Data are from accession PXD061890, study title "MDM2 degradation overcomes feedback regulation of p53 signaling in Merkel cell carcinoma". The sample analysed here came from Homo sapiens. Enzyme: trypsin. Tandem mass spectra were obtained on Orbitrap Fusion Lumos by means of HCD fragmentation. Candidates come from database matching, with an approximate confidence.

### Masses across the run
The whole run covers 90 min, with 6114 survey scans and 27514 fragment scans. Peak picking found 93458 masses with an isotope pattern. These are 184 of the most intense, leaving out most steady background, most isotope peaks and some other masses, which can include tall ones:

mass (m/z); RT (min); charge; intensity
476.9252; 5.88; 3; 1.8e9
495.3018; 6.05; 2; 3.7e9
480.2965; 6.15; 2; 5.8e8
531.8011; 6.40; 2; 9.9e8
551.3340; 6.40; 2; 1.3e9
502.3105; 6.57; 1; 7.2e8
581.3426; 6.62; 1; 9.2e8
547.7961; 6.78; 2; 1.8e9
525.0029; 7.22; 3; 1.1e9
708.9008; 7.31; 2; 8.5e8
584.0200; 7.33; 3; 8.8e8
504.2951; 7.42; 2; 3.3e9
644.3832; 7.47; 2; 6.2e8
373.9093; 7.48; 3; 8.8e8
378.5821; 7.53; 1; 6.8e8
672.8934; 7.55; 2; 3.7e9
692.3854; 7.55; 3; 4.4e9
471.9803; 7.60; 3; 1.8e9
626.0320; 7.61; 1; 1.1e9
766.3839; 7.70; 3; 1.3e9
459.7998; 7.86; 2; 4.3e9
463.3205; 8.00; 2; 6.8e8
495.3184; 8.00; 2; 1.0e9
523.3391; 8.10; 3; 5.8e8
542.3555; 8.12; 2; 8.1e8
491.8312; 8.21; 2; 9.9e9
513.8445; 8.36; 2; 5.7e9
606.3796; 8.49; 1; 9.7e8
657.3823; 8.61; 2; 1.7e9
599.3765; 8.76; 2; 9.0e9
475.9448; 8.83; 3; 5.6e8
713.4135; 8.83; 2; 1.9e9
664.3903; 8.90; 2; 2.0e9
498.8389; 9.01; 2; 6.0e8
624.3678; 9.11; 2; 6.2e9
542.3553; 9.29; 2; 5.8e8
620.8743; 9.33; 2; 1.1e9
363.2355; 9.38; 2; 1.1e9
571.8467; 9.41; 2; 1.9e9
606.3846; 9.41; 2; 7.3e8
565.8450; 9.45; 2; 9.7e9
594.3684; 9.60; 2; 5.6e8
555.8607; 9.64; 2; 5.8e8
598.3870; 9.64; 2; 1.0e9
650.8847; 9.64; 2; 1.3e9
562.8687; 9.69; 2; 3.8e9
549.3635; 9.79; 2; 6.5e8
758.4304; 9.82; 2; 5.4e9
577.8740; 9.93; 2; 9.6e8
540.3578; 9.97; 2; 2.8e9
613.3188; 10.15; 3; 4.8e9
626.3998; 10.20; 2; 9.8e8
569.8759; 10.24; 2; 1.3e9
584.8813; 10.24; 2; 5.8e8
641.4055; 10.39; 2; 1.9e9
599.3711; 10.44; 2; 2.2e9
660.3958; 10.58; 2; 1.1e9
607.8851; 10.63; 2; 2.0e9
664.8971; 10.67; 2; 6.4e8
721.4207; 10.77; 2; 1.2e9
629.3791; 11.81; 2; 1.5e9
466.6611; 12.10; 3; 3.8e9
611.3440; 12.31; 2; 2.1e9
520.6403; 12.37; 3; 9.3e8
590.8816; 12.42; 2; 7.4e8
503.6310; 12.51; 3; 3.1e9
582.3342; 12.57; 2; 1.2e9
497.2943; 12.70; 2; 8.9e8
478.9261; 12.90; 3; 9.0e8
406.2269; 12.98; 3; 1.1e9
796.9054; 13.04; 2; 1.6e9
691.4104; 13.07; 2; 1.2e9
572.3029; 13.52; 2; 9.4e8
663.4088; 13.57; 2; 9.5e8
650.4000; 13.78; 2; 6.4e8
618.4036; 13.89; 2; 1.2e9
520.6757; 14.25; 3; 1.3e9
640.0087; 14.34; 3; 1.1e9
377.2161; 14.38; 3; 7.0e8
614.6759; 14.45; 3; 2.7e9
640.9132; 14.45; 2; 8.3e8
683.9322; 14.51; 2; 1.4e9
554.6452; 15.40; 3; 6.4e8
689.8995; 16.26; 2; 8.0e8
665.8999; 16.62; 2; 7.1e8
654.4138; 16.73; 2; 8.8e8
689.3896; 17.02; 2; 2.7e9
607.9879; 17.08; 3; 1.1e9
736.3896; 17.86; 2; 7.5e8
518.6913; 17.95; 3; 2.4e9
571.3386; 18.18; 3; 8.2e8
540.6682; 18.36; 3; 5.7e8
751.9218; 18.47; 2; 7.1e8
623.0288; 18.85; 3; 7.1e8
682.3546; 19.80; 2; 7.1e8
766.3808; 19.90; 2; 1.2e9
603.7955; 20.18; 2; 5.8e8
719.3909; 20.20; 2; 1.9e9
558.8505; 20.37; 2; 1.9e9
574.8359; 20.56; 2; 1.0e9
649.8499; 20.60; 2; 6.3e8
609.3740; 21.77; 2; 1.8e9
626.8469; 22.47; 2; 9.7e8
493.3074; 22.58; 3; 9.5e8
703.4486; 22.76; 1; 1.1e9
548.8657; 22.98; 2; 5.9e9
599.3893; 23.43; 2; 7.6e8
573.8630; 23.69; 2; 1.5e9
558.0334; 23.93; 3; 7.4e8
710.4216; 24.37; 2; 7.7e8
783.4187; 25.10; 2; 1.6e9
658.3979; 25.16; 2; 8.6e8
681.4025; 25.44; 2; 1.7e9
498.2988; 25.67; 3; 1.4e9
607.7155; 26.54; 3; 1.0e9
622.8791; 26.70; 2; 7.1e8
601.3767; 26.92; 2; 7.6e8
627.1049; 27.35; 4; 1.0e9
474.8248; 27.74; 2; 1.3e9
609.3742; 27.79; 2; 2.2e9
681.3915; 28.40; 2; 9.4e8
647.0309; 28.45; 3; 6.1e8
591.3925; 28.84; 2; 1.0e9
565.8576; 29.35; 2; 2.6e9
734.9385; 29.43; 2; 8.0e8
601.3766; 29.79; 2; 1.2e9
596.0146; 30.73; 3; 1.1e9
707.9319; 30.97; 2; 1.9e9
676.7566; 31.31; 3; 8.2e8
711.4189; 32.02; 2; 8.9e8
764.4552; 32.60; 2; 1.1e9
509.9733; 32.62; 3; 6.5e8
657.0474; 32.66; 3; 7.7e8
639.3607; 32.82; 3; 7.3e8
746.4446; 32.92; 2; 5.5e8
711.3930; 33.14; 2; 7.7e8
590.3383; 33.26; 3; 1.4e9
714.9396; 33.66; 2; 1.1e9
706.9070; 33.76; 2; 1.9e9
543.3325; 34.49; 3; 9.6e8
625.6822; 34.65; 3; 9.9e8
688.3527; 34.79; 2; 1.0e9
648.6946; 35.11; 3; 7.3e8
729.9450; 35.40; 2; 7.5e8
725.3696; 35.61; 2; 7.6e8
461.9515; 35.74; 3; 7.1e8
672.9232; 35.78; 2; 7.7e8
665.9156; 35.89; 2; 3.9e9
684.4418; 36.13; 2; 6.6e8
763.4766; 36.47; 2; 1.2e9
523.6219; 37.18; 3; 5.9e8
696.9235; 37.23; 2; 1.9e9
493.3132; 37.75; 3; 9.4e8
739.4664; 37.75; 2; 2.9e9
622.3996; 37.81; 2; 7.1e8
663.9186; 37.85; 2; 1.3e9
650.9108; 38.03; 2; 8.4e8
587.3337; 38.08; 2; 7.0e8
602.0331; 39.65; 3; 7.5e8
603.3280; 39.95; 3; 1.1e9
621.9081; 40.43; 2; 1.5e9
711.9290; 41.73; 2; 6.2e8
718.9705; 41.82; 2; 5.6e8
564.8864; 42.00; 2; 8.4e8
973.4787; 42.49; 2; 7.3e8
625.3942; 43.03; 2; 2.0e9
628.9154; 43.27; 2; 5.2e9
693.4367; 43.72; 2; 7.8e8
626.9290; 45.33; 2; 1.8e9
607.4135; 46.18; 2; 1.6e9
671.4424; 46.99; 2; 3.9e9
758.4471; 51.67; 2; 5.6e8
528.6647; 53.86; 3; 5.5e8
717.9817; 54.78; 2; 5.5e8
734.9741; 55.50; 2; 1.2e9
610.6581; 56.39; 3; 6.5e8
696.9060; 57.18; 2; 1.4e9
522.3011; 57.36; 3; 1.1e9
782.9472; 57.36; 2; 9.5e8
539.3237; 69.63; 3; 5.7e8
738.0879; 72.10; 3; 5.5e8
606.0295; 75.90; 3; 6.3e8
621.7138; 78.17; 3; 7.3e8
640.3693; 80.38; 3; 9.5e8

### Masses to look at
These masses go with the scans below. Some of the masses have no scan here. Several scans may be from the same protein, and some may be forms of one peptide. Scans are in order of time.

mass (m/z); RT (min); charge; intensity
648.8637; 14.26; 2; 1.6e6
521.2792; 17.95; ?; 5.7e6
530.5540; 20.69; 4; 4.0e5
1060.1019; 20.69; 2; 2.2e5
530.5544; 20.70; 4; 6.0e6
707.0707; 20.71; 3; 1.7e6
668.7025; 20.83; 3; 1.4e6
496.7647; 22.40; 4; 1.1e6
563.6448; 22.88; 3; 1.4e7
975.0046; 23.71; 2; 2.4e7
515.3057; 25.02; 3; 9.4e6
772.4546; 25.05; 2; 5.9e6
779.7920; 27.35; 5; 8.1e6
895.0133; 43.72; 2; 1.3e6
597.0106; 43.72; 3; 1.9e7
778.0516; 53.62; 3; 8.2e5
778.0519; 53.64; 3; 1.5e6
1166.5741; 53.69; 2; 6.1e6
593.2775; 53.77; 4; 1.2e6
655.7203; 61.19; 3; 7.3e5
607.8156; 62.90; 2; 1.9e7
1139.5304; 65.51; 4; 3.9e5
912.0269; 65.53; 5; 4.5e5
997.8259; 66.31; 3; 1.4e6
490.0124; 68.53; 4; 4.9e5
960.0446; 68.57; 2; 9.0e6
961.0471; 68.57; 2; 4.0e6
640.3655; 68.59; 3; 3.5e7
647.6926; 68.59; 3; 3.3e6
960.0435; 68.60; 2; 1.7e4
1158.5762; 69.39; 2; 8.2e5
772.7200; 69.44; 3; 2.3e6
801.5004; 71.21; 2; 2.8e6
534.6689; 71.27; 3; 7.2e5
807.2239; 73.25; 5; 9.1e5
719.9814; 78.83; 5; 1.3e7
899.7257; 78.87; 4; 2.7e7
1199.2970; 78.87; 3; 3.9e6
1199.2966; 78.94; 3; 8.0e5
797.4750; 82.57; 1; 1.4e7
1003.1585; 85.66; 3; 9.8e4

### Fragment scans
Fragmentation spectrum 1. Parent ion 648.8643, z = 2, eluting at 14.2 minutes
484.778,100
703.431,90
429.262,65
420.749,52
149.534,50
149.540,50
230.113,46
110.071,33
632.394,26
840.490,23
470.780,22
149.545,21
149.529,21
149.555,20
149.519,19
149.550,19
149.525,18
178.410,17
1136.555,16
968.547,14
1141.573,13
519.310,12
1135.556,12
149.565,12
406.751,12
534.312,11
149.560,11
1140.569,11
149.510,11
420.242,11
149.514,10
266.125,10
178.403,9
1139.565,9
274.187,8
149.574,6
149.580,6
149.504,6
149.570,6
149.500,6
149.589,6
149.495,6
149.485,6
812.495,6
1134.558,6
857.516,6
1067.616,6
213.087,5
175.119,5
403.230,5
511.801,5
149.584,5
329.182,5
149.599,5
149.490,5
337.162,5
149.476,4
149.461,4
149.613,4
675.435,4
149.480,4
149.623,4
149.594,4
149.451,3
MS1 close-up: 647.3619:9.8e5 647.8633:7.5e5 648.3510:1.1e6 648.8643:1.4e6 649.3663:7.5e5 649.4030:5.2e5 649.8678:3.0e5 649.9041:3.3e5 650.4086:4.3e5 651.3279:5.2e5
What each peak is:
484.778: b6^2+
703.431: b4
420.749: b5^2+
230.113: y2
110.071: Imm-H
632.394: b3
840.490: b5
968.547: b6
519.310: b2
534.312: b7^2+
420.242: b1
266.125: int. HQ
812.495: a5
1067.616: b7
213.087: y2-NH3
329.182: y3
337.162: int. AHQ
675.435: a4
Interpretation: [TMTpro]-DVLAHQVPN
Probability correct: 0.99

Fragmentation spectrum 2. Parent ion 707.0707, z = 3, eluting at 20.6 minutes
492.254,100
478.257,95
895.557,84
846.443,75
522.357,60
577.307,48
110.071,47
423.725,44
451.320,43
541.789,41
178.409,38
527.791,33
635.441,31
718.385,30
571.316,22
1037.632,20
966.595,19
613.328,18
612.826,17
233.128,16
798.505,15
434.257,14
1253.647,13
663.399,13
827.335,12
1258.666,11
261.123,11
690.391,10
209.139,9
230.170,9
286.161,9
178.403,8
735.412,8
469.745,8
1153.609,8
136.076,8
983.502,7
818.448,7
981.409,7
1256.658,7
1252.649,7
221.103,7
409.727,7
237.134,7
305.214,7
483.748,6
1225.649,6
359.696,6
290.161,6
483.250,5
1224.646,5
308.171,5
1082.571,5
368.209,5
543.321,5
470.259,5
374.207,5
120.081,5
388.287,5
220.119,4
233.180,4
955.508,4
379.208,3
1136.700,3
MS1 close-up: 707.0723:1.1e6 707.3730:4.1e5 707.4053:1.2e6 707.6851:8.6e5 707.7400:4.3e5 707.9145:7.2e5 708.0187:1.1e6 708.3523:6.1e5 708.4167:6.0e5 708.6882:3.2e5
What each peak is:
492.254: b5^2+
895.557: y5
846.443: b4
522.357: y2
577.307: b7^2+
110.071: Imm-H
423.725: b4^2+
451.320: y1
541.789: b6^2+
635.441: y3
718.385: b3
571.316: b2
1037.632: y7
966.595: y6
613.328: b8^2+ isotope
612.826: b8^2+
233.128: int. PY-CO
798.505: y4
434.257: b1
261.123: int. PY
690.391: a3
209.139: int. HV-CO
286.161: b2^2+
1153.609: b7
136.076: Imm-Y
983.502: b5
818.448: a4
237.134: int. HV
305.214: tag ion
483.748: b5-H2O^2+ isotope
1225.649: b8 isotope
359.696: b3^2+
483.250: b5-H2O^2+
1224.646: b8
308.171: int. HVA
1082.571: b6
543.321: a2
374.207: int. PYI
120.081: Imm-F
955.508: a5
379.208: int. HVAA
1136.700: y8
Interpretation: [TMTpro]-EHFQHVAAPYIAK[TMTpro]
Probability correct: 0.99

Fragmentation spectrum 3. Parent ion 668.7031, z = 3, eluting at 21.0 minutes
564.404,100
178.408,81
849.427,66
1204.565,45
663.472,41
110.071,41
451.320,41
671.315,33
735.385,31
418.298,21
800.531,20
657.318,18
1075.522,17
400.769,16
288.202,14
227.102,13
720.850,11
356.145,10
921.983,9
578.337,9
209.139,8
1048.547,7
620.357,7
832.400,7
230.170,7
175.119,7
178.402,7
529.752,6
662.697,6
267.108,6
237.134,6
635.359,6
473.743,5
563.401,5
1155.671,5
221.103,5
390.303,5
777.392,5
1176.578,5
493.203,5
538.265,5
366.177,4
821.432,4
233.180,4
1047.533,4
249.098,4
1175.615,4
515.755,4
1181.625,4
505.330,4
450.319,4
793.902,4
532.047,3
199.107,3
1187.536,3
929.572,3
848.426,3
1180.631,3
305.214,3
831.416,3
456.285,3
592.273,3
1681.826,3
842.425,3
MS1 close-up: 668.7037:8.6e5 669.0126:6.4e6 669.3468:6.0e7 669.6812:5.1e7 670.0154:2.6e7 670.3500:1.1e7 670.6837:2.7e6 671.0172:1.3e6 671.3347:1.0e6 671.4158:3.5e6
What each peak is:
564.404: y2
849.427: b5
1204.565: b8
663.472: y3
110.071: Imm-H
451.320: y1
671.315: b9^2+
735.385: b4
418.298: b1
800.531: y4
1075.522: b7
400.769: y4^2+
227.102: int. PE
720.850: b10^2+
356.145: int. PEE
578.337: y7^2+
209.139: int. HV-CO
620.357: b3
832.400: b5-NH3
662.697: p-H2O^3+
267.108: int. EH
237.134: int. HV
635.359: y8^2+
1155.671: y7
390.303: a1
777.392: b11^2+
493.203: int. PEEH
366.177: int. EHV
821.432: a5
1047.533: a7
249.098: int. EH-H2O
505.330: b2
793.902: y11^2+
199.107: int. PE-CO
1187.536: b8-NH3
929.572: y5
305.214: tag ion
831.416: b5-H2O
456.285: y5-H2O^2+
592.273: int. PEEHV
Interpretation: [TMTpro]-ISN[Deamidated]DNPEEHVLK[TMTpro]
Probability correct: 0.99

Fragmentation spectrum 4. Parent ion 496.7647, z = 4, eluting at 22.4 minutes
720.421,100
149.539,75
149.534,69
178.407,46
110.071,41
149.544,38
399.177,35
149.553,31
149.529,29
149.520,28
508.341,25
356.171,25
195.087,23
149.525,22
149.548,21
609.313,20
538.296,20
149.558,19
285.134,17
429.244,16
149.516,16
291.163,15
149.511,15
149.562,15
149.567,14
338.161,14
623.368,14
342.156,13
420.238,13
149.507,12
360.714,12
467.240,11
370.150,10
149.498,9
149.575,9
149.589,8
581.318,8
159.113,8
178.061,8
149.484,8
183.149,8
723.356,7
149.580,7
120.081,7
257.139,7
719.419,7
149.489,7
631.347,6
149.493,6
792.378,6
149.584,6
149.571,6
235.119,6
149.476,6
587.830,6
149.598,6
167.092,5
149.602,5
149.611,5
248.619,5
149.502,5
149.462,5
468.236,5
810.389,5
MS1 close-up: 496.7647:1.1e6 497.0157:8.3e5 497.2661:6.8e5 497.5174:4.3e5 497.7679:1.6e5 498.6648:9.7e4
What each peak is:
720.421: y4
110.071: Imm-H
399.177: b4
508.341: y2
356.171: int. AFH
195.087: b2
609.313: b6
538.296: y7^2+
429.244: y5^2+
623.368: y3
342.156: b3
420.238: y5-H2O^2+
360.714: y4^2+
581.318: a6
723.356: b7
120.081: Imm-F
631.347: y9^2+
792.378: b8-H2O
587.830: y8^2+
167.092: a2
248.619: b5^2+
810.389: b8
Interpretation: GHFGPINSVAFHPDGK[TMTpro]
Probability correct: 0.99

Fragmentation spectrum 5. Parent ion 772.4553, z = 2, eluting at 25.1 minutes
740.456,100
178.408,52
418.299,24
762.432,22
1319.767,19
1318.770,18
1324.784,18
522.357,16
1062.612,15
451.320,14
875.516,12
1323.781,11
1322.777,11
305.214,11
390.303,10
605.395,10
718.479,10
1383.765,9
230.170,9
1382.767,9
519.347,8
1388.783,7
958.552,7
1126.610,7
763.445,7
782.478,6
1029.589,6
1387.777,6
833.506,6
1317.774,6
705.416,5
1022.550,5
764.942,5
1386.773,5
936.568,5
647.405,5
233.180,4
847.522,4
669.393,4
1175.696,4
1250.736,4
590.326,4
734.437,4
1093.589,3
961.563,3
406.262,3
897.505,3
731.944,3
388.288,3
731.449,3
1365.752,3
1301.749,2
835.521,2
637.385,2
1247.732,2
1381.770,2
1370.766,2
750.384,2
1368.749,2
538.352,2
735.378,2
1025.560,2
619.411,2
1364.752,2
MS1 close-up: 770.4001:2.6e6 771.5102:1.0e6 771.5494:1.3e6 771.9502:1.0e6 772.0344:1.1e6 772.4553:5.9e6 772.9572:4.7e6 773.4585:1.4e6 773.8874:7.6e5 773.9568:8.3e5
What each peak is:
740.456: p-CH4SO^2+
418.299: b1
762.432: b4
522.357: y2
1062.612: y7-CH4SO
451.320: y1
875.516: b5
305.214: tag ion
390.303: a1
605.395: y3-CH4SO
718.479: y4-CH4SO
519.347: b2
958.552: b6-CH4SO
1126.610: y7
763.445: p-H2O^2+
782.478: y4
1029.589: b7-CH4SO
833.506: y5-CH4SO
1022.550: b6
647.405: b3
847.522: a5
669.393: y3
734.437: a4
1093.589: b7
961.563: y6-CH4SO
897.505: y5
1025.560: y6
619.411: a3
Interpretation: [TMTpro]-ITQDLM[Oxidation]AK[TMTpro]
Probability correct: 0.99

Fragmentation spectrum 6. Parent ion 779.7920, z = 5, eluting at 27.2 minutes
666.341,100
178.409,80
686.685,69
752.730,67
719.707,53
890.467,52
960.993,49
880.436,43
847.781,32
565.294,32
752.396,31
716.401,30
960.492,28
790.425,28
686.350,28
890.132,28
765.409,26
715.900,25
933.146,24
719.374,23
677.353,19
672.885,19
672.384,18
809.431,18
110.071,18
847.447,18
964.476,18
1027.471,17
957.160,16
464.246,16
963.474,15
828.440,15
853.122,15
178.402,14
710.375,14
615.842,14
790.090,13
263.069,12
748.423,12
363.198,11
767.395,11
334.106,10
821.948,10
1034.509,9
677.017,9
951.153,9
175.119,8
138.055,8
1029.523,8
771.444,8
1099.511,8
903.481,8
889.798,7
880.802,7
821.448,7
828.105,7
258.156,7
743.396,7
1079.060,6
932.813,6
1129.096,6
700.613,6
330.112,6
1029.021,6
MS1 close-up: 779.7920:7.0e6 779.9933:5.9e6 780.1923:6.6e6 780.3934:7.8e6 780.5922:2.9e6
What each peak is:
666.341: y6
686.685: b16^3+ isotope
752.730: b18^3+ isotope
719.707: b17^3+ isotope
890.467: b23^3+ 2nd isotope
960.993: b15^2+ isotope
880.436: y8
565.294: y5
752.396: b18^3+
716.401: b11^2+ isotope
960.492: b15^2+
790.425: b19^3+ isotope
686.350: b16^3+
890.132: b23^3+ isotope
765.409: y7
715.900: b11^2+
933.146: b24^3+ isotope
719.374: b17^3+
672.885: b10^2+ isotope
672.384: b10^2+
110.071: Imm-H
964.476: y9-CH4SO isotope
1027.471: y9
464.246: y4
963.474: y9-CH4SO
828.440: b21^3+ isotope
615.842: b9^2+
790.090: b19^3+
363.198: y3
334.106: int. AM[Oxidation]D
821.948: b13^2+ isotope
1034.509: y10-CH4SO
175.119: y1
1029.523: b16^2+ isotope
889.798: b23^3+
821.448: b13^2+
828.105: b21^3+
258.156: y2-H2O
932.813: b24^3+
1029.021: b16^2+
Interpretation: [TMTpro]-TERPVNSAALSPNYDHVVLGGGQEAM[Oxidation]DVTTTSTR with an M+1 precursor
Probability correct: 0.98

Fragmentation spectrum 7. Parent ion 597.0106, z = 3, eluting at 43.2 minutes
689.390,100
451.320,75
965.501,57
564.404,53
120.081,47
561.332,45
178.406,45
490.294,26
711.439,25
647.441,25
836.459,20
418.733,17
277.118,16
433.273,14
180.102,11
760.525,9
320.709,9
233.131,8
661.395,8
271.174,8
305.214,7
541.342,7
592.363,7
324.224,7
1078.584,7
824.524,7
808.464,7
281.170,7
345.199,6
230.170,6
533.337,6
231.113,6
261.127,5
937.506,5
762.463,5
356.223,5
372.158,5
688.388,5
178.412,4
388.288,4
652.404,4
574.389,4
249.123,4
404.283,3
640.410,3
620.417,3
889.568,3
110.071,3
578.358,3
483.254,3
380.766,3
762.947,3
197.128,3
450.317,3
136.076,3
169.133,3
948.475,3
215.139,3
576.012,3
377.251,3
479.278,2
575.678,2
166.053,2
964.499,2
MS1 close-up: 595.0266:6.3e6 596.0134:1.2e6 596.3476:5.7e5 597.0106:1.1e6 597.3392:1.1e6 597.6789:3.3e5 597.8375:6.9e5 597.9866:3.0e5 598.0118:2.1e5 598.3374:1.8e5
What each peak is:
689.390: b4
451.320: y1
965.501: b6
564.404: y2
120.081: Imm-F
561.332: b3
490.294: b2
711.439: y3
647.441: y3-CH4SO
836.459: b5
277.118: int. FE
433.273: b1
760.525: y4-CH4SO
233.131: int. IM[Oxidation]-CO
661.395: a4
305.214: tag ion
324.224: y3-CH4SO^2+
1078.584: b7
824.524: y4
808.464: a5
533.337: a3
261.127: int. IM[Oxidation]
937.506: a6
356.223: y3^2+
249.123: int. FE-CO
889.568: y5-CH4SO
948.475: b6-NH3
576.012: p-CH4SO^3+ isotope
575.678: p-CH4SO^3+
Interpretation: [TMTpro]-QGAQFEIM[Oxidation]LK[TMTpro]
Probability correct: 0.99

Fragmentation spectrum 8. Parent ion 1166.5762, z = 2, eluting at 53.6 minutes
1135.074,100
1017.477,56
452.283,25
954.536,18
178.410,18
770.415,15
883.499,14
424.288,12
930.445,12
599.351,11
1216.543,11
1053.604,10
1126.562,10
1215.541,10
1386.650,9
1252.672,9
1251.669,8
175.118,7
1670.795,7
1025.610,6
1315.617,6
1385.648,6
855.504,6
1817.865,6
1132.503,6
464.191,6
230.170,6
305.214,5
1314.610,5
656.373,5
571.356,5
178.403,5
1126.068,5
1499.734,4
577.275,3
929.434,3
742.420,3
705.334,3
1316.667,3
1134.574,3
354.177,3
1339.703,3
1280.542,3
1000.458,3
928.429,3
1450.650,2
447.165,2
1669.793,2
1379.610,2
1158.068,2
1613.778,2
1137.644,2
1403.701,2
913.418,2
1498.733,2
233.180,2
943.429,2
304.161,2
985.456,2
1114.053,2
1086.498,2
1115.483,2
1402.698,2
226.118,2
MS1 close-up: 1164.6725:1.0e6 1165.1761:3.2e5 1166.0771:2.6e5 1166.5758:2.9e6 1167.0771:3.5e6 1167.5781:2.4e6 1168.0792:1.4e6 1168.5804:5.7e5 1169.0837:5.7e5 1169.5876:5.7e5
What each peak is:
1017.477: y8
452.283: b1
954.536: b6
770.415: b4
883.499: b5
424.288: a1
930.445: y7
599.351: b2
1216.543: y10-CH4SO isotope
1053.604: b7
1215.541: y10-CH4SO
1386.650: y12-CH4SO isotope
1252.672: b9-CH4SO isotope
1251.669: b9-CH4SO
175.118: y1
1025.610: a7
1315.617: y11-CH4SO isotope
1385.648: y12-CH4SO
855.504: a5
1132.503: y9
464.191: y3
305.214: tag ion
1314.610: y11-CH4SO
656.373: b3
571.356: a2
577.275: y4
742.420: a4
705.334: y5
1134.574: p-CH4SO^2+
354.177: int. PQQ
1000.458: y8-NH3
447.165: y3-NH3
1669.793: y15-CH4SO
1158.068: p-NH3^2+
1403.701: b10 isotope
913.418: y7-NH3
1498.733: y13-CH4SO
304.161: y2
1115.483: y9-NH3
1402.698: b10
226.118: int. PQ
Interpretation: [TMTpro]-FFGNLAVM[Oxidation]DSPQQIC[Carbamidomethyl]ER
Probability correct: 0.99

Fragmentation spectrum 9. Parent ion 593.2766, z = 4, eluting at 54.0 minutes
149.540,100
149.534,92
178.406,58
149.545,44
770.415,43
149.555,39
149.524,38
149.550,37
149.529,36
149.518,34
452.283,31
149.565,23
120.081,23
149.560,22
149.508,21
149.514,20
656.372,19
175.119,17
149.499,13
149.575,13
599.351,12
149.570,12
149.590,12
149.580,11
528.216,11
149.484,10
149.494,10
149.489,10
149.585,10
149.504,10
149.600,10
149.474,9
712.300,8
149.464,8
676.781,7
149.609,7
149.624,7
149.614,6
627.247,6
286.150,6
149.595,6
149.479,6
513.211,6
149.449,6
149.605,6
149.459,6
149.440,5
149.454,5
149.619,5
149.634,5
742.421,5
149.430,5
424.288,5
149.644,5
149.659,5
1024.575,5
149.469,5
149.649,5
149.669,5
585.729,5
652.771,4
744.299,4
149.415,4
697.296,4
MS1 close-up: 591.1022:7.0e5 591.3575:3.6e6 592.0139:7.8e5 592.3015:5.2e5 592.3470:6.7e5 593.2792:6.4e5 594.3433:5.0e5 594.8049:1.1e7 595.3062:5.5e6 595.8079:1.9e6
What each peak is:
770.415: b4
452.283: b1
120.081: Imm-F
656.372: b3
175.119: y1
599.351: b2
712.300: y12-CH4SO^2+
286.150: y2-H2O
742.421: a4
424.288: a1
585.729: y9^2+
744.299: y12^2+
Interpretation: [TMTpro]-FFGNLAVM[Oxidation]DSPQQIC[Carbamidomethyl]ER with a calcium ion in place of two protons (+37.947 Da) (unlocalised)
Probability correct: 0.40

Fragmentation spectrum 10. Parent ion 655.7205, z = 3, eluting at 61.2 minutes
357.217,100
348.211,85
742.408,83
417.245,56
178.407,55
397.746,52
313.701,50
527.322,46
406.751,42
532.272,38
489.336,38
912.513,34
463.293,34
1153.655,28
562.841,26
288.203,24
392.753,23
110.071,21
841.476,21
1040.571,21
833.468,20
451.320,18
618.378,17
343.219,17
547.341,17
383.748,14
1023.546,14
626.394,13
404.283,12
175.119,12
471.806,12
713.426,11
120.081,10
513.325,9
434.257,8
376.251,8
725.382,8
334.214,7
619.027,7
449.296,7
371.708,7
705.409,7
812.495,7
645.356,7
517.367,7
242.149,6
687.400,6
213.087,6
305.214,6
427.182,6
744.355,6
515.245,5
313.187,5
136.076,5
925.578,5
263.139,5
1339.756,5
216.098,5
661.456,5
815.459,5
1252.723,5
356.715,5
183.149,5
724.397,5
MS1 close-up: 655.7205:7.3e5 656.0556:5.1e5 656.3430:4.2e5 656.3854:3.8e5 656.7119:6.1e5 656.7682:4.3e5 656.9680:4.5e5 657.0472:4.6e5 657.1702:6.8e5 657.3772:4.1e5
What each peak is:
357.217: b4^2+
348.211: b4-H2O^2+
742.408: y6
417.245: y3
397.746: b5-H2O^2+
313.701: b3^2+
527.322: b7^2+
406.751: b5^2+
532.272: y4
489.336: b2
912.513: y8
463.293: b6^2+
1153.655: y10
562.841: b8^2+
288.203: y2
110.071: Imm-H
841.476: y7
1040.571: y9
1023.546: y9-NH3
626.394: b3
175.119: y1
713.426: b4
376.251: b1
725.382: y6-NH3
371.708: y6^2+
812.495: b5
645.356: y5
242.149: int. LQ
305.214: tag ion
515.245: y4-NH3
313.187: int. LQA
925.578: b6
1339.756: y12
1252.723: y11
724.397: y6-H2O
Interpretation: [TMTpro]-ALHSVLQAVPLN[Deamidated]ELR
Probability correct: 0.99

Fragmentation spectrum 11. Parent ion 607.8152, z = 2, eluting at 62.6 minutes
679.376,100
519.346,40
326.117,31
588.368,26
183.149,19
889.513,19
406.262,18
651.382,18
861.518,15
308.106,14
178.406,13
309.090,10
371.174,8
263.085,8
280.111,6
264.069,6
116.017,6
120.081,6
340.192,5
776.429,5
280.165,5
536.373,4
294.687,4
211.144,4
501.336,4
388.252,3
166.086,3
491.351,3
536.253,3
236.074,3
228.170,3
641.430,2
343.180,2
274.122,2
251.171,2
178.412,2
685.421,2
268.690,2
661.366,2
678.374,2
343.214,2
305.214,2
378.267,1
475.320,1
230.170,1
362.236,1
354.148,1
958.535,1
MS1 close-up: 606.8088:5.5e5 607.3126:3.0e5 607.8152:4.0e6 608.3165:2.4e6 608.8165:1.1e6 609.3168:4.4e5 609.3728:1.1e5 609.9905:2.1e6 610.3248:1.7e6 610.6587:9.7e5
What each peak is:
679.376: b3
519.346: b2
326.117: y2
183.149: int. PL-CO
889.513: b5
406.262: b1
651.382: a3
861.518: a5
308.106: y2-H2O
371.174: int. LC[Carbamidomethyl]P
120.081: Imm-F
776.429: b4
211.144: int. PL
501.336: b2-H2O
166.086: y1
491.351: a2
536.253: y4
274.122: int. LC[Carbamidomethyl]
661.366: b3-H2O
305.214: tag ion
378.267: a1
Interpretation: [TMTpro]-TLC[Carbamidomethyl]PLC[Carbamidomethyl]F
Probability correct: 0.99

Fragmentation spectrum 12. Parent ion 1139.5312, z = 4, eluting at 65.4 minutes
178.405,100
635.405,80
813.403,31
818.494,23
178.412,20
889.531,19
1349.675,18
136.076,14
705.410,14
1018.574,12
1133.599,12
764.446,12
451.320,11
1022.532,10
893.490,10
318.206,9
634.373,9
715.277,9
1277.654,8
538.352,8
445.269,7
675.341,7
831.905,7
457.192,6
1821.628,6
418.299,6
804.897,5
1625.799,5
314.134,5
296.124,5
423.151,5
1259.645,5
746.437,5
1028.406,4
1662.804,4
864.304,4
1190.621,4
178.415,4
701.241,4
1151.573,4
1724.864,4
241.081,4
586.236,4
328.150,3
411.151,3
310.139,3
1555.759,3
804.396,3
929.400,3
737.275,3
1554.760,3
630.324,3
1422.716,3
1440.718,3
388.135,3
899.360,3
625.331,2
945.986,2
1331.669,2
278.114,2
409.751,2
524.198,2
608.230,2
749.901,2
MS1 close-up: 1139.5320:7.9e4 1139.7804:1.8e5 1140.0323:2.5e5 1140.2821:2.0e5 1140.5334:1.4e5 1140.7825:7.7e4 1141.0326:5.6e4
What each peak is:
635.405: y3
818.494: b5
889.531: b6
1349.675: y9
136.076: Imm-Y
705.410: b4
1018.574: b7
1133.599: b8
764.446: y4
451.320: y1
1022.532: y6
893.490: y5
318.206: y3^2+
634.373: b3
715.277: int. PTEEEE
1277.654: b10
538.352: y2
675.341: y9^2+
831.905: y12^2+
457.192: int. EPTE
418.299: b1
1625.799: b13
314.134: int. PSE
296.124: int. PSE-H2O
423.151: int. DGSY
1259.645: b10-H2O
746.437: y4-H2O
1662.804: y12
1190.621: b9
1151.573: y7
1724.864: b14
586.236: int. PTEEE
328.150: int. EPT
310.139: int. EPT-H2O
1555.759: b12 isotope
1554.760: b12
1422.716: b11-H2O
1440.718: b11
388.135: int. EEE
1331.669: y9-H2O
278.114: int. YN
Interpretation: [TMTpro]-LSEALAEDGSYNAVGFTYGSDYYDPSEPTEEEEPSK[TMTpro]
Probability correct: 0.99

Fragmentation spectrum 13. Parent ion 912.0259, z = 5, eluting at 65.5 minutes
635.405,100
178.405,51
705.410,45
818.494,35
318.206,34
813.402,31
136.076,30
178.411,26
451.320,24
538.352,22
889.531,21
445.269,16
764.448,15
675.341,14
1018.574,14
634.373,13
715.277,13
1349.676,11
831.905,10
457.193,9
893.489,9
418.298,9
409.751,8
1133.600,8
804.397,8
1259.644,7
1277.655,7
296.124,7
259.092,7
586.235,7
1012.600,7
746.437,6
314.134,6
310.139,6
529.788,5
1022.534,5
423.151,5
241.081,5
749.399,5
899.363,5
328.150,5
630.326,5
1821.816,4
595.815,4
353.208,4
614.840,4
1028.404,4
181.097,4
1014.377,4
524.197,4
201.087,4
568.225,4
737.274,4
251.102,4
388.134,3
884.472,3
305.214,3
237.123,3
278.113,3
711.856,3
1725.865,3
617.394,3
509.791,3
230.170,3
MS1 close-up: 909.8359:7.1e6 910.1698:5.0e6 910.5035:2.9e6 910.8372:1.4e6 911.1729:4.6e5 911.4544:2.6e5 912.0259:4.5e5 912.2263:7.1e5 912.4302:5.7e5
What each peak is:
635.405: y3
705.410: b4
818.494: b5
318.206: y3^2+
136.076: Imm-Y
451.320: y1
538.352: y2
889.531: b6
764.448: y4
675.341: y9^2+
1018.574: b7
634.373: b3
715.277: int. PTEEEE
1349.676: y9
831.905: y12^2+
457.193: int. EPTE
893.489: y5
418.298: b1
1133.600: b8
1259.644: b10-H2O
1277.655: b10
296.124: int. PSE-H2O
259.092: int. EE
586.235: int. PTEEE
746.437: y4-H2O
314.134: int. PSE
310.139: int. EPT-H2O
1022.534: y6
423.151: int. DGSY
241.081: int. EE-H2O
328.150: int. EPT
201.087: int. EA
251.102: int. SY
388.134: int. EEE
305.214: tag ion
278.113: int. YN
617.394: y3-H2O
Interpretation: [TMTpro]-LSEALAEDGSYNAVGFTYGSDYYDPSEPTEEEEPSK[TMTpro] with an M+1 precursor
Probability correct: 0.90

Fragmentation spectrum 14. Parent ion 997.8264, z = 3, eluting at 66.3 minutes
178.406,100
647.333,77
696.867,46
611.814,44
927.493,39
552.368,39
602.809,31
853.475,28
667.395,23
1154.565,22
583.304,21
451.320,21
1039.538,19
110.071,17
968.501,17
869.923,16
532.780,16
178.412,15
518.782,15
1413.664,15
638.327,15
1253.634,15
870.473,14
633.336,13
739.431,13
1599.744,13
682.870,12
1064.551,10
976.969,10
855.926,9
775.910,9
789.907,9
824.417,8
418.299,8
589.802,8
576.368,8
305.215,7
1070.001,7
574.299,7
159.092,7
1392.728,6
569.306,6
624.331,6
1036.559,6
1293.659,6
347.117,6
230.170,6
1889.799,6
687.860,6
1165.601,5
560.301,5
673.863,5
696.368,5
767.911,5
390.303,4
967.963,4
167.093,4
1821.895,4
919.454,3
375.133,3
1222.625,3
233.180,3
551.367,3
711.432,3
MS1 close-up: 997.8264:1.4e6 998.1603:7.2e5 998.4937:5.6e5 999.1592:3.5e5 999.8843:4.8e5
What each peak is:
647.333: b10^2+
696.867: b11^2+
611.814: b9^2+
927.493: b6
552.368: y2
602.809: b9-H2O^2+
853.475: y4
667.395: y3
1154.565: y7
583.304: b8^2+
451.320: y1
1039.538: y6
110.071: Imm-H
968.501: y5
869.923: b13^2+
532.780: b7^2+
1413.664: y9
638.327: b10-H2O^2+
1253.634: y8
870.473: b5
739.431: b4
1599.744: y10
1064.551: b7
976.969: b15^2+
789.907: b12^2+
418.299: b1
576.368: b3
305.215: tag ion
1070.001: b17^2+
574.299: b8-H2O^2+
159.092: Imm-W
1392.728: b11
1036.559: a7
1293.659: b10
347.117: int. WC[Carbamidomethyl]
687.860: b11-H2O^2+
1165.601: b8
390.303: a1
967.963: b15-H2O^2+
919.454: b14^2+
375.133: int. C[Carbamidomethyl]VD
1222.625: b9
711.432: a4
Interpretation: [TMTpro]-LGTYMGHTGAVWC[Carbamidomethyl]VDADWDTK[TMTpro]
Probability correct: 0.99

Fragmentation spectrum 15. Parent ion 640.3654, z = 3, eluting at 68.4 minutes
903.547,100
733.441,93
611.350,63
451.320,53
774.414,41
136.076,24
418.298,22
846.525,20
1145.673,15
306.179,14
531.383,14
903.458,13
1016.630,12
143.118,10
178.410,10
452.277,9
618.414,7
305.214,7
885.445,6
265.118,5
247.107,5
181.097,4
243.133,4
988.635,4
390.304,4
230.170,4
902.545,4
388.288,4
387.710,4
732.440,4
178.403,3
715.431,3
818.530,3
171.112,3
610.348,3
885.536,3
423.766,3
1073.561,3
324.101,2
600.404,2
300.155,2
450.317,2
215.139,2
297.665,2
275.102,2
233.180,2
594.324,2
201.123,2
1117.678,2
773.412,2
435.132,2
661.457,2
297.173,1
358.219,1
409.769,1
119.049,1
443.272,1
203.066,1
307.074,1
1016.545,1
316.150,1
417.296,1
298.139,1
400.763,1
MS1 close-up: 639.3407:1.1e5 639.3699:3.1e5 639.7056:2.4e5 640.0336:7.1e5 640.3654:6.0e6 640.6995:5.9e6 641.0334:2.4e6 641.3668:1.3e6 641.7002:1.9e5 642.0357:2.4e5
What each peak is:
903.547: b6
733.441: b4
611.350: y2
451.320: y1
774.414: y3
136.076: Imm-Y
418.298: b1
846.525: b5
1145.673: b8
306.179: y2^2+
531.383: b2
903.458: y4
1016.630: b7
143.118: int. IG-CO
618.414: b3
305.214: tag ion
885.445: y4-H2O
243.133: int. LE
988.635: a7
390.304: a1
387.710: y3^2+
715.431: b4-H2O
818.530: a5
171.112: int. IG
885.536: b6-H2O
1073.561: y6
324.101: int. YC[Carbamidomethyl]
600.404: b3-H2O
300.155: int. GLE
215.139: int. LE-CO
297.665: y2-NH3^2+
594.324: y2-NH3
201.123: int. LS
1117.678: a8
203.066: int. SD
1016.545: y5
316.150: int. LSD
298.139: int. LSD-H2O
Interpretation: [TMTpro]-ILSDIGLEYC[Carbamidomethyl]K[TMTpro]
Probability correct: 0.99

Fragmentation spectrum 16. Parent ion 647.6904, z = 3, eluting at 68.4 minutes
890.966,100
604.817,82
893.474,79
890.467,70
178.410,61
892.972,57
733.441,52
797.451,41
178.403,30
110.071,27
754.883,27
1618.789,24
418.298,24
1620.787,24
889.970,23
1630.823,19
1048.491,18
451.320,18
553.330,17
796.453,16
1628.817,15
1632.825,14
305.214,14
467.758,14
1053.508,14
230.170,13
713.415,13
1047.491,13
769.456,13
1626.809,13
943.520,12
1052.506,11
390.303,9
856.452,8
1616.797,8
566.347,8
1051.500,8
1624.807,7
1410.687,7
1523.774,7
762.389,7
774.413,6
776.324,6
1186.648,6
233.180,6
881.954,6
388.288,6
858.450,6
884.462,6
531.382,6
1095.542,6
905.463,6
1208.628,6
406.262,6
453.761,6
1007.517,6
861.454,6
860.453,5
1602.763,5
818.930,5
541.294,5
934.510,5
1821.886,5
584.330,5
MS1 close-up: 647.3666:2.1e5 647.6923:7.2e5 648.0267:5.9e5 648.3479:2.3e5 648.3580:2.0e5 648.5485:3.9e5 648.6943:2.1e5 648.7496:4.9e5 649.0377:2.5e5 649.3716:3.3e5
Compared with scan 15, the neutral mass is about 21.97 Da heavier. Recurring here: scan 15's b1, b2, b4, y1 and y3. Moved by the same mass: that scan's y6 to 1095.542.
What each peak is:
604.817: y7^2+
733.441: b4
418.298: b1
451.320: y1
305.214: tag ion
390.303: a1
1410.687: y9
1523.774: y10
762.389: y10^2+
774.413: y3
531.382: b2
1095.542: y6
1208.628: y7
Interpretation: [TMTpro]-ILSDIGLEYC[Carbamidomethyl]K[TMTpro], carrying a sodium ion in place of a proton (+21.982 Da) at an undetermined site
Probability correct: 0.90

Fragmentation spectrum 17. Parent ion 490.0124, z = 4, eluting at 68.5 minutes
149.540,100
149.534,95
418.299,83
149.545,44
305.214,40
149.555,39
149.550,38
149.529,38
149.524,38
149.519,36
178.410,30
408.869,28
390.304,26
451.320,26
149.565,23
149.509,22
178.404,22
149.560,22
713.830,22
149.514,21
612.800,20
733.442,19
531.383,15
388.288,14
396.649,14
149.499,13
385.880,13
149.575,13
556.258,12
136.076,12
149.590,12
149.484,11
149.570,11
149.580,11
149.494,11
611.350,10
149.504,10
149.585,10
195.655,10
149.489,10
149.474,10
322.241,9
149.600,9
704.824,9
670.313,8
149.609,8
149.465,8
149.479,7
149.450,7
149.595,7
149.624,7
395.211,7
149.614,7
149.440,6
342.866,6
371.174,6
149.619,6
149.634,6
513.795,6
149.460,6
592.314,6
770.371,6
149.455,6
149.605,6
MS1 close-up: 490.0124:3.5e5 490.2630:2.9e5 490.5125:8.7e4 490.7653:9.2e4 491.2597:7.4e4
Relative to scan 15, this peptide measures about 37.95 Da heavier. Shared peaks include scan 15's b1, b2, b4, y1 and y2.
What each peak is:
418.299: b1
305.214: tag ion
390.304: a1
451.320: y1
713.830: y9^2+
612.800: y7^2+
733.442: b4
531.383: b2
556.258: y6^2+
136.076: Imm-Y
611.350: y2
704.824: y9-H2O^2+
670.313: y8^2+
770.371: y10^2+
Interpretation: [TMTpro]-ILSDIGLEYC[Carbamidomethyl]K[TMTpro] with a calcium ion in place of two protons (+37.947 Da); the site is not settled
Probability correct: 0.90

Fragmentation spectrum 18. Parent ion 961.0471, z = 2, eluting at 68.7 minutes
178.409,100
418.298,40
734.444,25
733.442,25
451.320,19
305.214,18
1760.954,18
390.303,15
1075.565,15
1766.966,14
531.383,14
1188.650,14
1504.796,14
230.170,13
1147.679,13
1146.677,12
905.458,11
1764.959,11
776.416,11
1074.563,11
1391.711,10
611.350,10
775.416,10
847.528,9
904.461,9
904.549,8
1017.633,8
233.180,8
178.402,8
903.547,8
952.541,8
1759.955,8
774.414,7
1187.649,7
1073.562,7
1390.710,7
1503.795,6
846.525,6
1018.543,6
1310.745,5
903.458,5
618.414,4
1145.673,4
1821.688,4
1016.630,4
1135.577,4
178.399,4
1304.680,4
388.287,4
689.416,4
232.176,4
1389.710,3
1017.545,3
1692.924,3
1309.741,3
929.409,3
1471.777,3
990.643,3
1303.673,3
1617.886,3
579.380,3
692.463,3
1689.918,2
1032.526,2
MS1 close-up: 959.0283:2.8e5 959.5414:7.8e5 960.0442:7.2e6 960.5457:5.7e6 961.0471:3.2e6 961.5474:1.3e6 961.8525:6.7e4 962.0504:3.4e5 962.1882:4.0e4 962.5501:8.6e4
What each peak is:
418.298: b1
734.444: b4 isotope
733.442: b4
451.320: y1
305.214: tag ion
390.303: a1
1075.565: y6 2nd isotope
531.383: b2
1147.679: b8 2nd isotope
1146.677: b8 isotope
905.458: y4 2nd isotope
776.416: y3 2nd isotope
1074.563: y6 isotope
611.350: y2
775.416: y3 isotope
847.528: b5 isotope
904.461: y4 isotope
904.549: b6 isotope
1017.633: b7 isotope
903.547: b6
774.414: y3
1073.562: y6
846.525: b5
903.458: y4
618.414: b3
1145.673: b8
1016.630: b7
Interpretation: [TMTpro]-ILSDIGLEYC[Carbamidomethyl]K[TMTpro] with an M+2 precursor
Probability correct: 0.99

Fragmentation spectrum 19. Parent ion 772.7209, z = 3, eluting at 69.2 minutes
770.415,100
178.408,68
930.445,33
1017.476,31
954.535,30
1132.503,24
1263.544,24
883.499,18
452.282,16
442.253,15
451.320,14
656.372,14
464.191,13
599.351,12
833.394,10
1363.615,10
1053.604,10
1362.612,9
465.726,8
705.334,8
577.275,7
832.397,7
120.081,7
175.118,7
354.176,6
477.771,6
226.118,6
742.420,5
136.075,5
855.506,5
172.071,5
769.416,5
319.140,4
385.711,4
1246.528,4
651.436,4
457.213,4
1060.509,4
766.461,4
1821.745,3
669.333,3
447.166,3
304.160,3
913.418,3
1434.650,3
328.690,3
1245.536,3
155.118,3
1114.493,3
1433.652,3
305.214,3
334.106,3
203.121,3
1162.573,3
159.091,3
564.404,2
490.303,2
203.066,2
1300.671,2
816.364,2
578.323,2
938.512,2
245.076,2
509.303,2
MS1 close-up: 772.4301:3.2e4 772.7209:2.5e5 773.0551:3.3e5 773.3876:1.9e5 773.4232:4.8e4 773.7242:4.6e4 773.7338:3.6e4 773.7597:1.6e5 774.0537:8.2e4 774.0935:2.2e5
Against scan 8, this peptide measures about 16.00 Da lighter. Recurring here: that scan's y1, y2, y3, y4, y5, y7, y8 and y9.
What each peak is:
770.415: b4
930.445: y7
1017.476: y8
954.535: b6
1132.503: y9
1263.544: y10
883.499: b5
452.282: b1
656.372: b3
464.191: y3
599.351: b2
833.394: y6
1363.615: y11 isotope
1053.604: b7
1362.612: y11
465.726: y7^2+
705.334: y5
577.275: y4
120.081: Imm-F
175.118: y1
354.176: int. PQQ
226.118: int. PQ
742.420: a4
855.506: a5
172.071: int. GN
319.140: int. FGN
1246.528: y10-NH3
457.213: y7-NH3^2+
447.166: y3-NH3
304.160: y2
913.418: y7-NH3
1434.650: y12 isotope
1245.536: y10-H2O
1114.493: y9-H2O
1433.652: y12
305.214: tag ion
334.106: int. MDS
203.066: int. DS
816.364: y6-NH3
Interpretation: [TMTpro]-FFGNLAVMDSPQQIC[Carbamidomethyl]ER
Probability correct: 0.99

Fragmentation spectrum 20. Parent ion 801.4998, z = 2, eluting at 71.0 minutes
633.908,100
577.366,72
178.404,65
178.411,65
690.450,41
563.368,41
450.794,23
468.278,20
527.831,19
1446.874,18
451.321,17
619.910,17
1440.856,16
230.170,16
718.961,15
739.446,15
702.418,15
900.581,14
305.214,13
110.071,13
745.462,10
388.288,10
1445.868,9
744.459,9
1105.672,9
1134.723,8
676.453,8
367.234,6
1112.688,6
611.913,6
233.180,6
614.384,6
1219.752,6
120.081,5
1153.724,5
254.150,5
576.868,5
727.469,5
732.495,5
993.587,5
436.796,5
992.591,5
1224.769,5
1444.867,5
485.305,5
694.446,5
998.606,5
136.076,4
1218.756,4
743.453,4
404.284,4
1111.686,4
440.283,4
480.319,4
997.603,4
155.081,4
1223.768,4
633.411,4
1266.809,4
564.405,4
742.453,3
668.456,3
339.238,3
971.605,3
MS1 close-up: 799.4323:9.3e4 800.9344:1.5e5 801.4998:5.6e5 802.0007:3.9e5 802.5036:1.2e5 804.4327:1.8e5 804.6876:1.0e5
What each peak is:
633.908: b6^2+
577.366: b5^2+
690.450: b7^2+
468.278: b1
527.831: b4^2+
718.961: b8^2+
702.418: y7
900.581: b2
305.214: tag ion
1134.723: y8
367.234: int. PGVL
120.081: Imm-F
1153.724: b5
254.150: int. PGV
136.076: Imm-Y
440.283: a1
480.319: int. PGVLL
1266.809: b6
Interpretation: [TMTpro]-YK[TMTpro]PGVLLGF
Probability correct: 0.99

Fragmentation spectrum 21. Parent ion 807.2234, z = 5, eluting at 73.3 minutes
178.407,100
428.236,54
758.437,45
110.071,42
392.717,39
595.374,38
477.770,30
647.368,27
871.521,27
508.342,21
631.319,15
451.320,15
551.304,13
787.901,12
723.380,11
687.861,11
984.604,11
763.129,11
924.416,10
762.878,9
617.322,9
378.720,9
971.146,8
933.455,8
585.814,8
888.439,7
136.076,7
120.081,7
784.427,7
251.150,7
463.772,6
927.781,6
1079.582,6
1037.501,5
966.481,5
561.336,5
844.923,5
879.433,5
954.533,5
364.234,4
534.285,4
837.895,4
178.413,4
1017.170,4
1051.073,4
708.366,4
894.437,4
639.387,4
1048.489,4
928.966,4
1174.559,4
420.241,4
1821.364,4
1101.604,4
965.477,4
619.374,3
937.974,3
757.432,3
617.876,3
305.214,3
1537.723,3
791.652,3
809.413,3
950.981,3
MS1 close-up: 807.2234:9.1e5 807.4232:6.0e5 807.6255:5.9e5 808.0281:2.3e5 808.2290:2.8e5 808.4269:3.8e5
What each peak is:
428.236: b5^2+
758.437: y4
110.071: Imm-H
392.717: b4^2+
595.374: y3
477.770: b6^2+
647.368: b3
871.521: y5
508.342: y2
631.319: b8^2+
451.320: y1
551.304: b7^2+
787.901: b11^2+
723.380: b10^2+
687.861: b9^2+
984.604: y6
971.146: b24^3+
933.455: b23^3+
888.439: b13^2+
136.076: Imm-Y
120.081: Imm-F
784.427: b4
251.150: int. LH
1079.582: y17^2+
966.481: b15^2+
561.336: y7^2+
844.923: b12^2+
879.433: b13-H2O^2+
954.533: b6
364.234: int. IHL
534.285: b2
1051.073: y16^2+
928.966: b14-H2O^2+
420.241: b1
1101.604: b7
619.374: a3
937.974: b14^2+
617.876: y8^2+
305.214: tag ion
Interpretation: [TMTpro]-DNLHAVFC[Carbamidomethyl]LAENSVGPNATRPDDIHLLYSGK[TMTpro]
Probability correct: 0.99

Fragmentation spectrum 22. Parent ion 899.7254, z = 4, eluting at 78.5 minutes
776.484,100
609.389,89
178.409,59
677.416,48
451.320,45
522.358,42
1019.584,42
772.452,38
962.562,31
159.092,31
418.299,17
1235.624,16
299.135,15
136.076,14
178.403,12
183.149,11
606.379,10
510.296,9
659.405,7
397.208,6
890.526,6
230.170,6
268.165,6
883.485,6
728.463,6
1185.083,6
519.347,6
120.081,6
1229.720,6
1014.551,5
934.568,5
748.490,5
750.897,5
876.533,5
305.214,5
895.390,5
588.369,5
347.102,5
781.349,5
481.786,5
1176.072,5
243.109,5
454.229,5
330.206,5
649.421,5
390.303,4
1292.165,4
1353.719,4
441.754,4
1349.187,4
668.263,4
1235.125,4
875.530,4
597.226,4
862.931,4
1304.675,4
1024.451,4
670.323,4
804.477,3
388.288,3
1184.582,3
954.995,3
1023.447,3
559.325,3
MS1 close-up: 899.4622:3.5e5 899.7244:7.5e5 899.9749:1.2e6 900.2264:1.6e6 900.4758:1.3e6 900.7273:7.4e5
What each peak is:
776.484: b5
609.389: y3
677.416: b4
451.320: y1
522.358: y2
1019.584: b7
772.452: y4
962.562: b6
159.092: Imm-W
418.299: b1
136.076: Imm-Y
606.379: b3
659.405: b4-H2O
397.208: int. PLGE
268.165: int. GPL
883.485: y5-NH3
519.347: b2
1229.720: b9
1014.551: y6
934.568: a6
748.490: a5
305.214: tag ion
588.369: b3-H2O
347.102: int. GEC[Carbamidomethyl]
243.109: int. NQ
649.421: a4
390.303: a1
441.754: y5-H2O^2+
1235.125: b21^2+
670.323: int. PLGEC[Carbamidomethyl]I
Interpretation: [TMTpro]-ITSAVWGPLGEC[Carbamidomethyl]IIAGHESGELNQYSAK[TMTpro]
Probability correct: 0.99

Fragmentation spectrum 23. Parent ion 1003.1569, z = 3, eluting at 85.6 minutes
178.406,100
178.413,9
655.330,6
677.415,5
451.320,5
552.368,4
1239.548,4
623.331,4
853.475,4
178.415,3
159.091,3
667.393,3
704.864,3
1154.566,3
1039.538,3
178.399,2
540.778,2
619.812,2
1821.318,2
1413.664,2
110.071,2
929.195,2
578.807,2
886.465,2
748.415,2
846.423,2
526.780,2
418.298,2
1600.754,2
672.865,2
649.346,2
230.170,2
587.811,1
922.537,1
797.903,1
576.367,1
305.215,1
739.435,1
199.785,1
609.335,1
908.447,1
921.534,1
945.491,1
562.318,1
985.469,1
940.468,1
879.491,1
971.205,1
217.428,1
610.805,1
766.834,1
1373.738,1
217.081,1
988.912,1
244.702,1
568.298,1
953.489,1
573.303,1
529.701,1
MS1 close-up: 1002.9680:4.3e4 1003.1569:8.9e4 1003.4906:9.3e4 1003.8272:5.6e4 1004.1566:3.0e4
Against scan 14, this peptide measures about 15.99 Da heavier. The peaks in common include that scan's b4, y1, y2, y3, y4, y6, y7 and y9. Shifted by that mass, divided by the ion's charge: scan 14's b5 to 886.465, b7^2+ to 540.778, b9^2+ to 619.812, b10^2+ to 655.330, b11^2+ to 704.864.
What each peak is:
655.330: b10^2+
451.320: y1
552.368: y2
853.475: y4
159.091: Imm-W
667.393: y3
704.864: b11^2+
1154.566: y7
1039.538: y6
540.778: b7^2+
619.812: b9^2+
1413.664: y9
110.071: Imm-H
886.465: b5
418.298: b1
797.903: b12^2+
576.367: b3
305.215: tag ion
739.435: b4
879.491: b6-CH4SO
610.805: b9-H2O^2+
Interpretation: [TMTpro]-LGTYM[Oxidation]GHTGAVWC[Carbamidomethyl]VDADWDTK[TMTpro]
Probability correct: 0.99

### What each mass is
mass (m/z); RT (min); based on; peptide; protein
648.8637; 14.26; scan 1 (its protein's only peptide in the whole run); [TMTpro]-DVLAHQVPN; NOP53 (rests on one peptide)
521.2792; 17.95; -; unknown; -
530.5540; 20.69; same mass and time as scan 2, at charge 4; [TMTpro]-EHFQHVAAPYIAK[TMTpro]; ADNP
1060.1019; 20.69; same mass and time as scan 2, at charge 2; [TMTpro]-EHFQHVAAPYIAK[TMTpro]; ADNP
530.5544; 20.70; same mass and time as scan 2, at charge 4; [TMTpro]-EHFQHVAAPYIAK[TMTpro]; ADNP
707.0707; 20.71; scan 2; [TMTpro]-EHFQHVAAPYIAK[TMTpro]; ADNP
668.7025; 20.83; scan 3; [TMTpro]-ISN[Deamidated]DNPEEHVLK[TMTpro]; ADNP
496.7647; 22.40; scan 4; GHFGPINSVAFHPDGK[TMTpro]; EIF3I
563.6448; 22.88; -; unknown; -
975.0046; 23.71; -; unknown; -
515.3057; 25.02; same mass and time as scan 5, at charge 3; [TMTpro]-ITQDLM[Oxidation]AK[TMTpro]; SFSWAP
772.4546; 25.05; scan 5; [TMTpro]-ITQDLM[Oxidation]AK[TMTpro]; SFSWAP
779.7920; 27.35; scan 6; [TMTpro]-TERPVNSAALSPNYDHVVLGGGQEAM[Oxidation]DVTTTSTR with an M+1 precursor; EIF3I
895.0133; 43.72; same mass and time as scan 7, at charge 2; [TMTpro]-QGAQFEIM[Oxidation]LK[TMTpro]; SFSWAP
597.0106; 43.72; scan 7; [TMTpro]-QGAQFEIM[Oxidation]LK[TMTpro]; SFSWAP
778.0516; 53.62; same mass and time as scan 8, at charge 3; [TMTpro]-FFGNLAVM[Oxidation]DSPQQIC[Carbamidomethyl]ER; PSMD5
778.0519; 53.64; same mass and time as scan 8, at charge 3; [TMTpro]-FFGNLAVM[Oxidation]DSPQQIC[Carbamidomethyl]ER; PSMD5
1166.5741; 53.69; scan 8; [TMTpro]-FFGNLAVM[Oxidation]DSPQQIC[Carbamidomethyl]ER; PSMD5
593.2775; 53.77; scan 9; [TMTpro]-FFGNLAVM[Oxidation]DSPQQIC[Carbamidomethyl]ER, carrying a calcium ion in place of two protons (+37.947 Da) at an undetermined site (only a guess); PSMD5, if the peptide is right
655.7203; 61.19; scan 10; [TMTpro]-ALHSVLQAVPLN[Deamidated]ELR; PSMD5
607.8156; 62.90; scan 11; [TMTpro]-TLC[Carbamidomethyl]PLC[Carbamidomethyl]F; ADNP
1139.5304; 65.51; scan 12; [TMTpro]-LSEALAEDGSYNAVGFTYGSDYYDPSEPTEEEEPSK[TMTpro]; SFSWAP
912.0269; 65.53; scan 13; [TMTpro]-LSEALAEDGSYNAVGFTYGSDYYDPSEPTEEEEPSK[TMTpro] with an M+1 precursor; SFSWAP
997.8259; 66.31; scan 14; [TMTpro]-LGTYMGHTGAVWC[Carbamidomethyl]VDADWDTK[TMTpro]; EIF3I
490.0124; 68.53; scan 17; [TMTpro]-ILSDIGLEYC[Carbamidomethyl]K[TMTpro], carrying a calcium ion in place of two protons (+37.947 Da) at an undetermined site; ADNP
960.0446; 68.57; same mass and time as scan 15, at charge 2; [TMTpro]-ILSDIGLEYC[Carbamidomethyl]K[TMTpro]; ADNP
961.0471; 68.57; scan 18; [TMTpro]-ILSDIGLEYC[Carbamidomethyl]K[TMTpro] with an M+2 precursor; ADNP
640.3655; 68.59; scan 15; [TMTpro]-ILSDIGLEYC[Carbamidomethyl]K[TMTpro]; ADNP
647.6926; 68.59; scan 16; [TMTpro]-ILSDIGLEYC[Carbamidomethyl]K[TMTpro] plus a sodium ion in place of a proton (+21.982 Da), site not determined; ADNP
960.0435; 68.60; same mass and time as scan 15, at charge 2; [TMTpro]-ILSDIGLEYC[Carbamidomethyl]K[TMTpro]; ADNP
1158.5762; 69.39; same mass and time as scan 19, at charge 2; [TMTpro]-FFGNLAVMDSPQQIC[Carbamidomethyl]ER; PSMD5
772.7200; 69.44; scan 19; [TMTpro]-FFGNLAVMDSPQQIC[Carbamidomethyl]ER; PSMD5
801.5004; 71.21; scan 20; [TMTpro]-YK[TMTpro]PGVLLGF; ADNP
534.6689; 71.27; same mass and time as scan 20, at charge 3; [TMTpro]-YK[TMTpro]PGVLLGF; ADNP
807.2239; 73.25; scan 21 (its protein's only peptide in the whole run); [TMTpro]-DNLHAVFC[Carbamidomethyl]LAENSVGPNATRPDDIHLLYSGK[TMTpro]; NPEPL1 (rests on one peptide)
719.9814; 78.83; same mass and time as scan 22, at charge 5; [TMTpro]-ITSAVWGPLGEC[Carbamidomethyl]IIAGHESGELNQYSAK[TMTpro]; EIF3I
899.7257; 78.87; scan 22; [TMTpro]-ITSAVWGPLGEC[Carbamidomethyl]IIAGHESGELNQYSAK[TMTpro]; EIF3I
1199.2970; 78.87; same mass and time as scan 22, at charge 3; [TMTpro]-ITSAVWGPLGEC[Carbamidomethyl]IIAGHESGELNQYSAK[TMTpro]; EIF3I
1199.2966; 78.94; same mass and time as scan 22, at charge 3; [TMTpro]-ITSAVWGPLGEC[Carbamidomethyl]IIAGHESGELNQYSAK[TMTpro]; EIF3I
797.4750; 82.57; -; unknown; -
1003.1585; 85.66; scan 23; [TMTpro]-LGTYM[Oxidation]GHTGAVWC[Carbamidomethyl]VDADWDTK[TMTpro]; EIF3I

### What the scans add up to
- Scans 2, 3, 11, 15, 16, 17, 18 and 20: 5 peptides of Activity-dependent neuroprotector homeobox protein (ADNP, Q9H2P0). These scans cover residues 22-32, 187-199, 622-628, 818-826 and 903-914 of its 1102 residues.
- Scans 4, 6, 14, 22 and 23: 4 peptides of Eukaryotic translation initiation factor 3 subunit I (EIF3I, Q13347). These scans cover residues 45-65, 149-176, 228-261 and 283-298 of its 325 residues.
- Scans 5, 7, 12 and 13: 3 peptides of Splicing factor, suppressor of white-apricot homolog (SFSWAP, Q12872). These scans cover residues 136-171, 222-231 and 928-935 of its 951 residues.
- Scans 8, 10 and 19: 2 peptides of 26S proteasome non-ATPase regulatory subunit 5 (PSMD5, Q16401). These scans cover residues 24-38 and 276-292 of its 504 residues. Scan 9 may belong here too.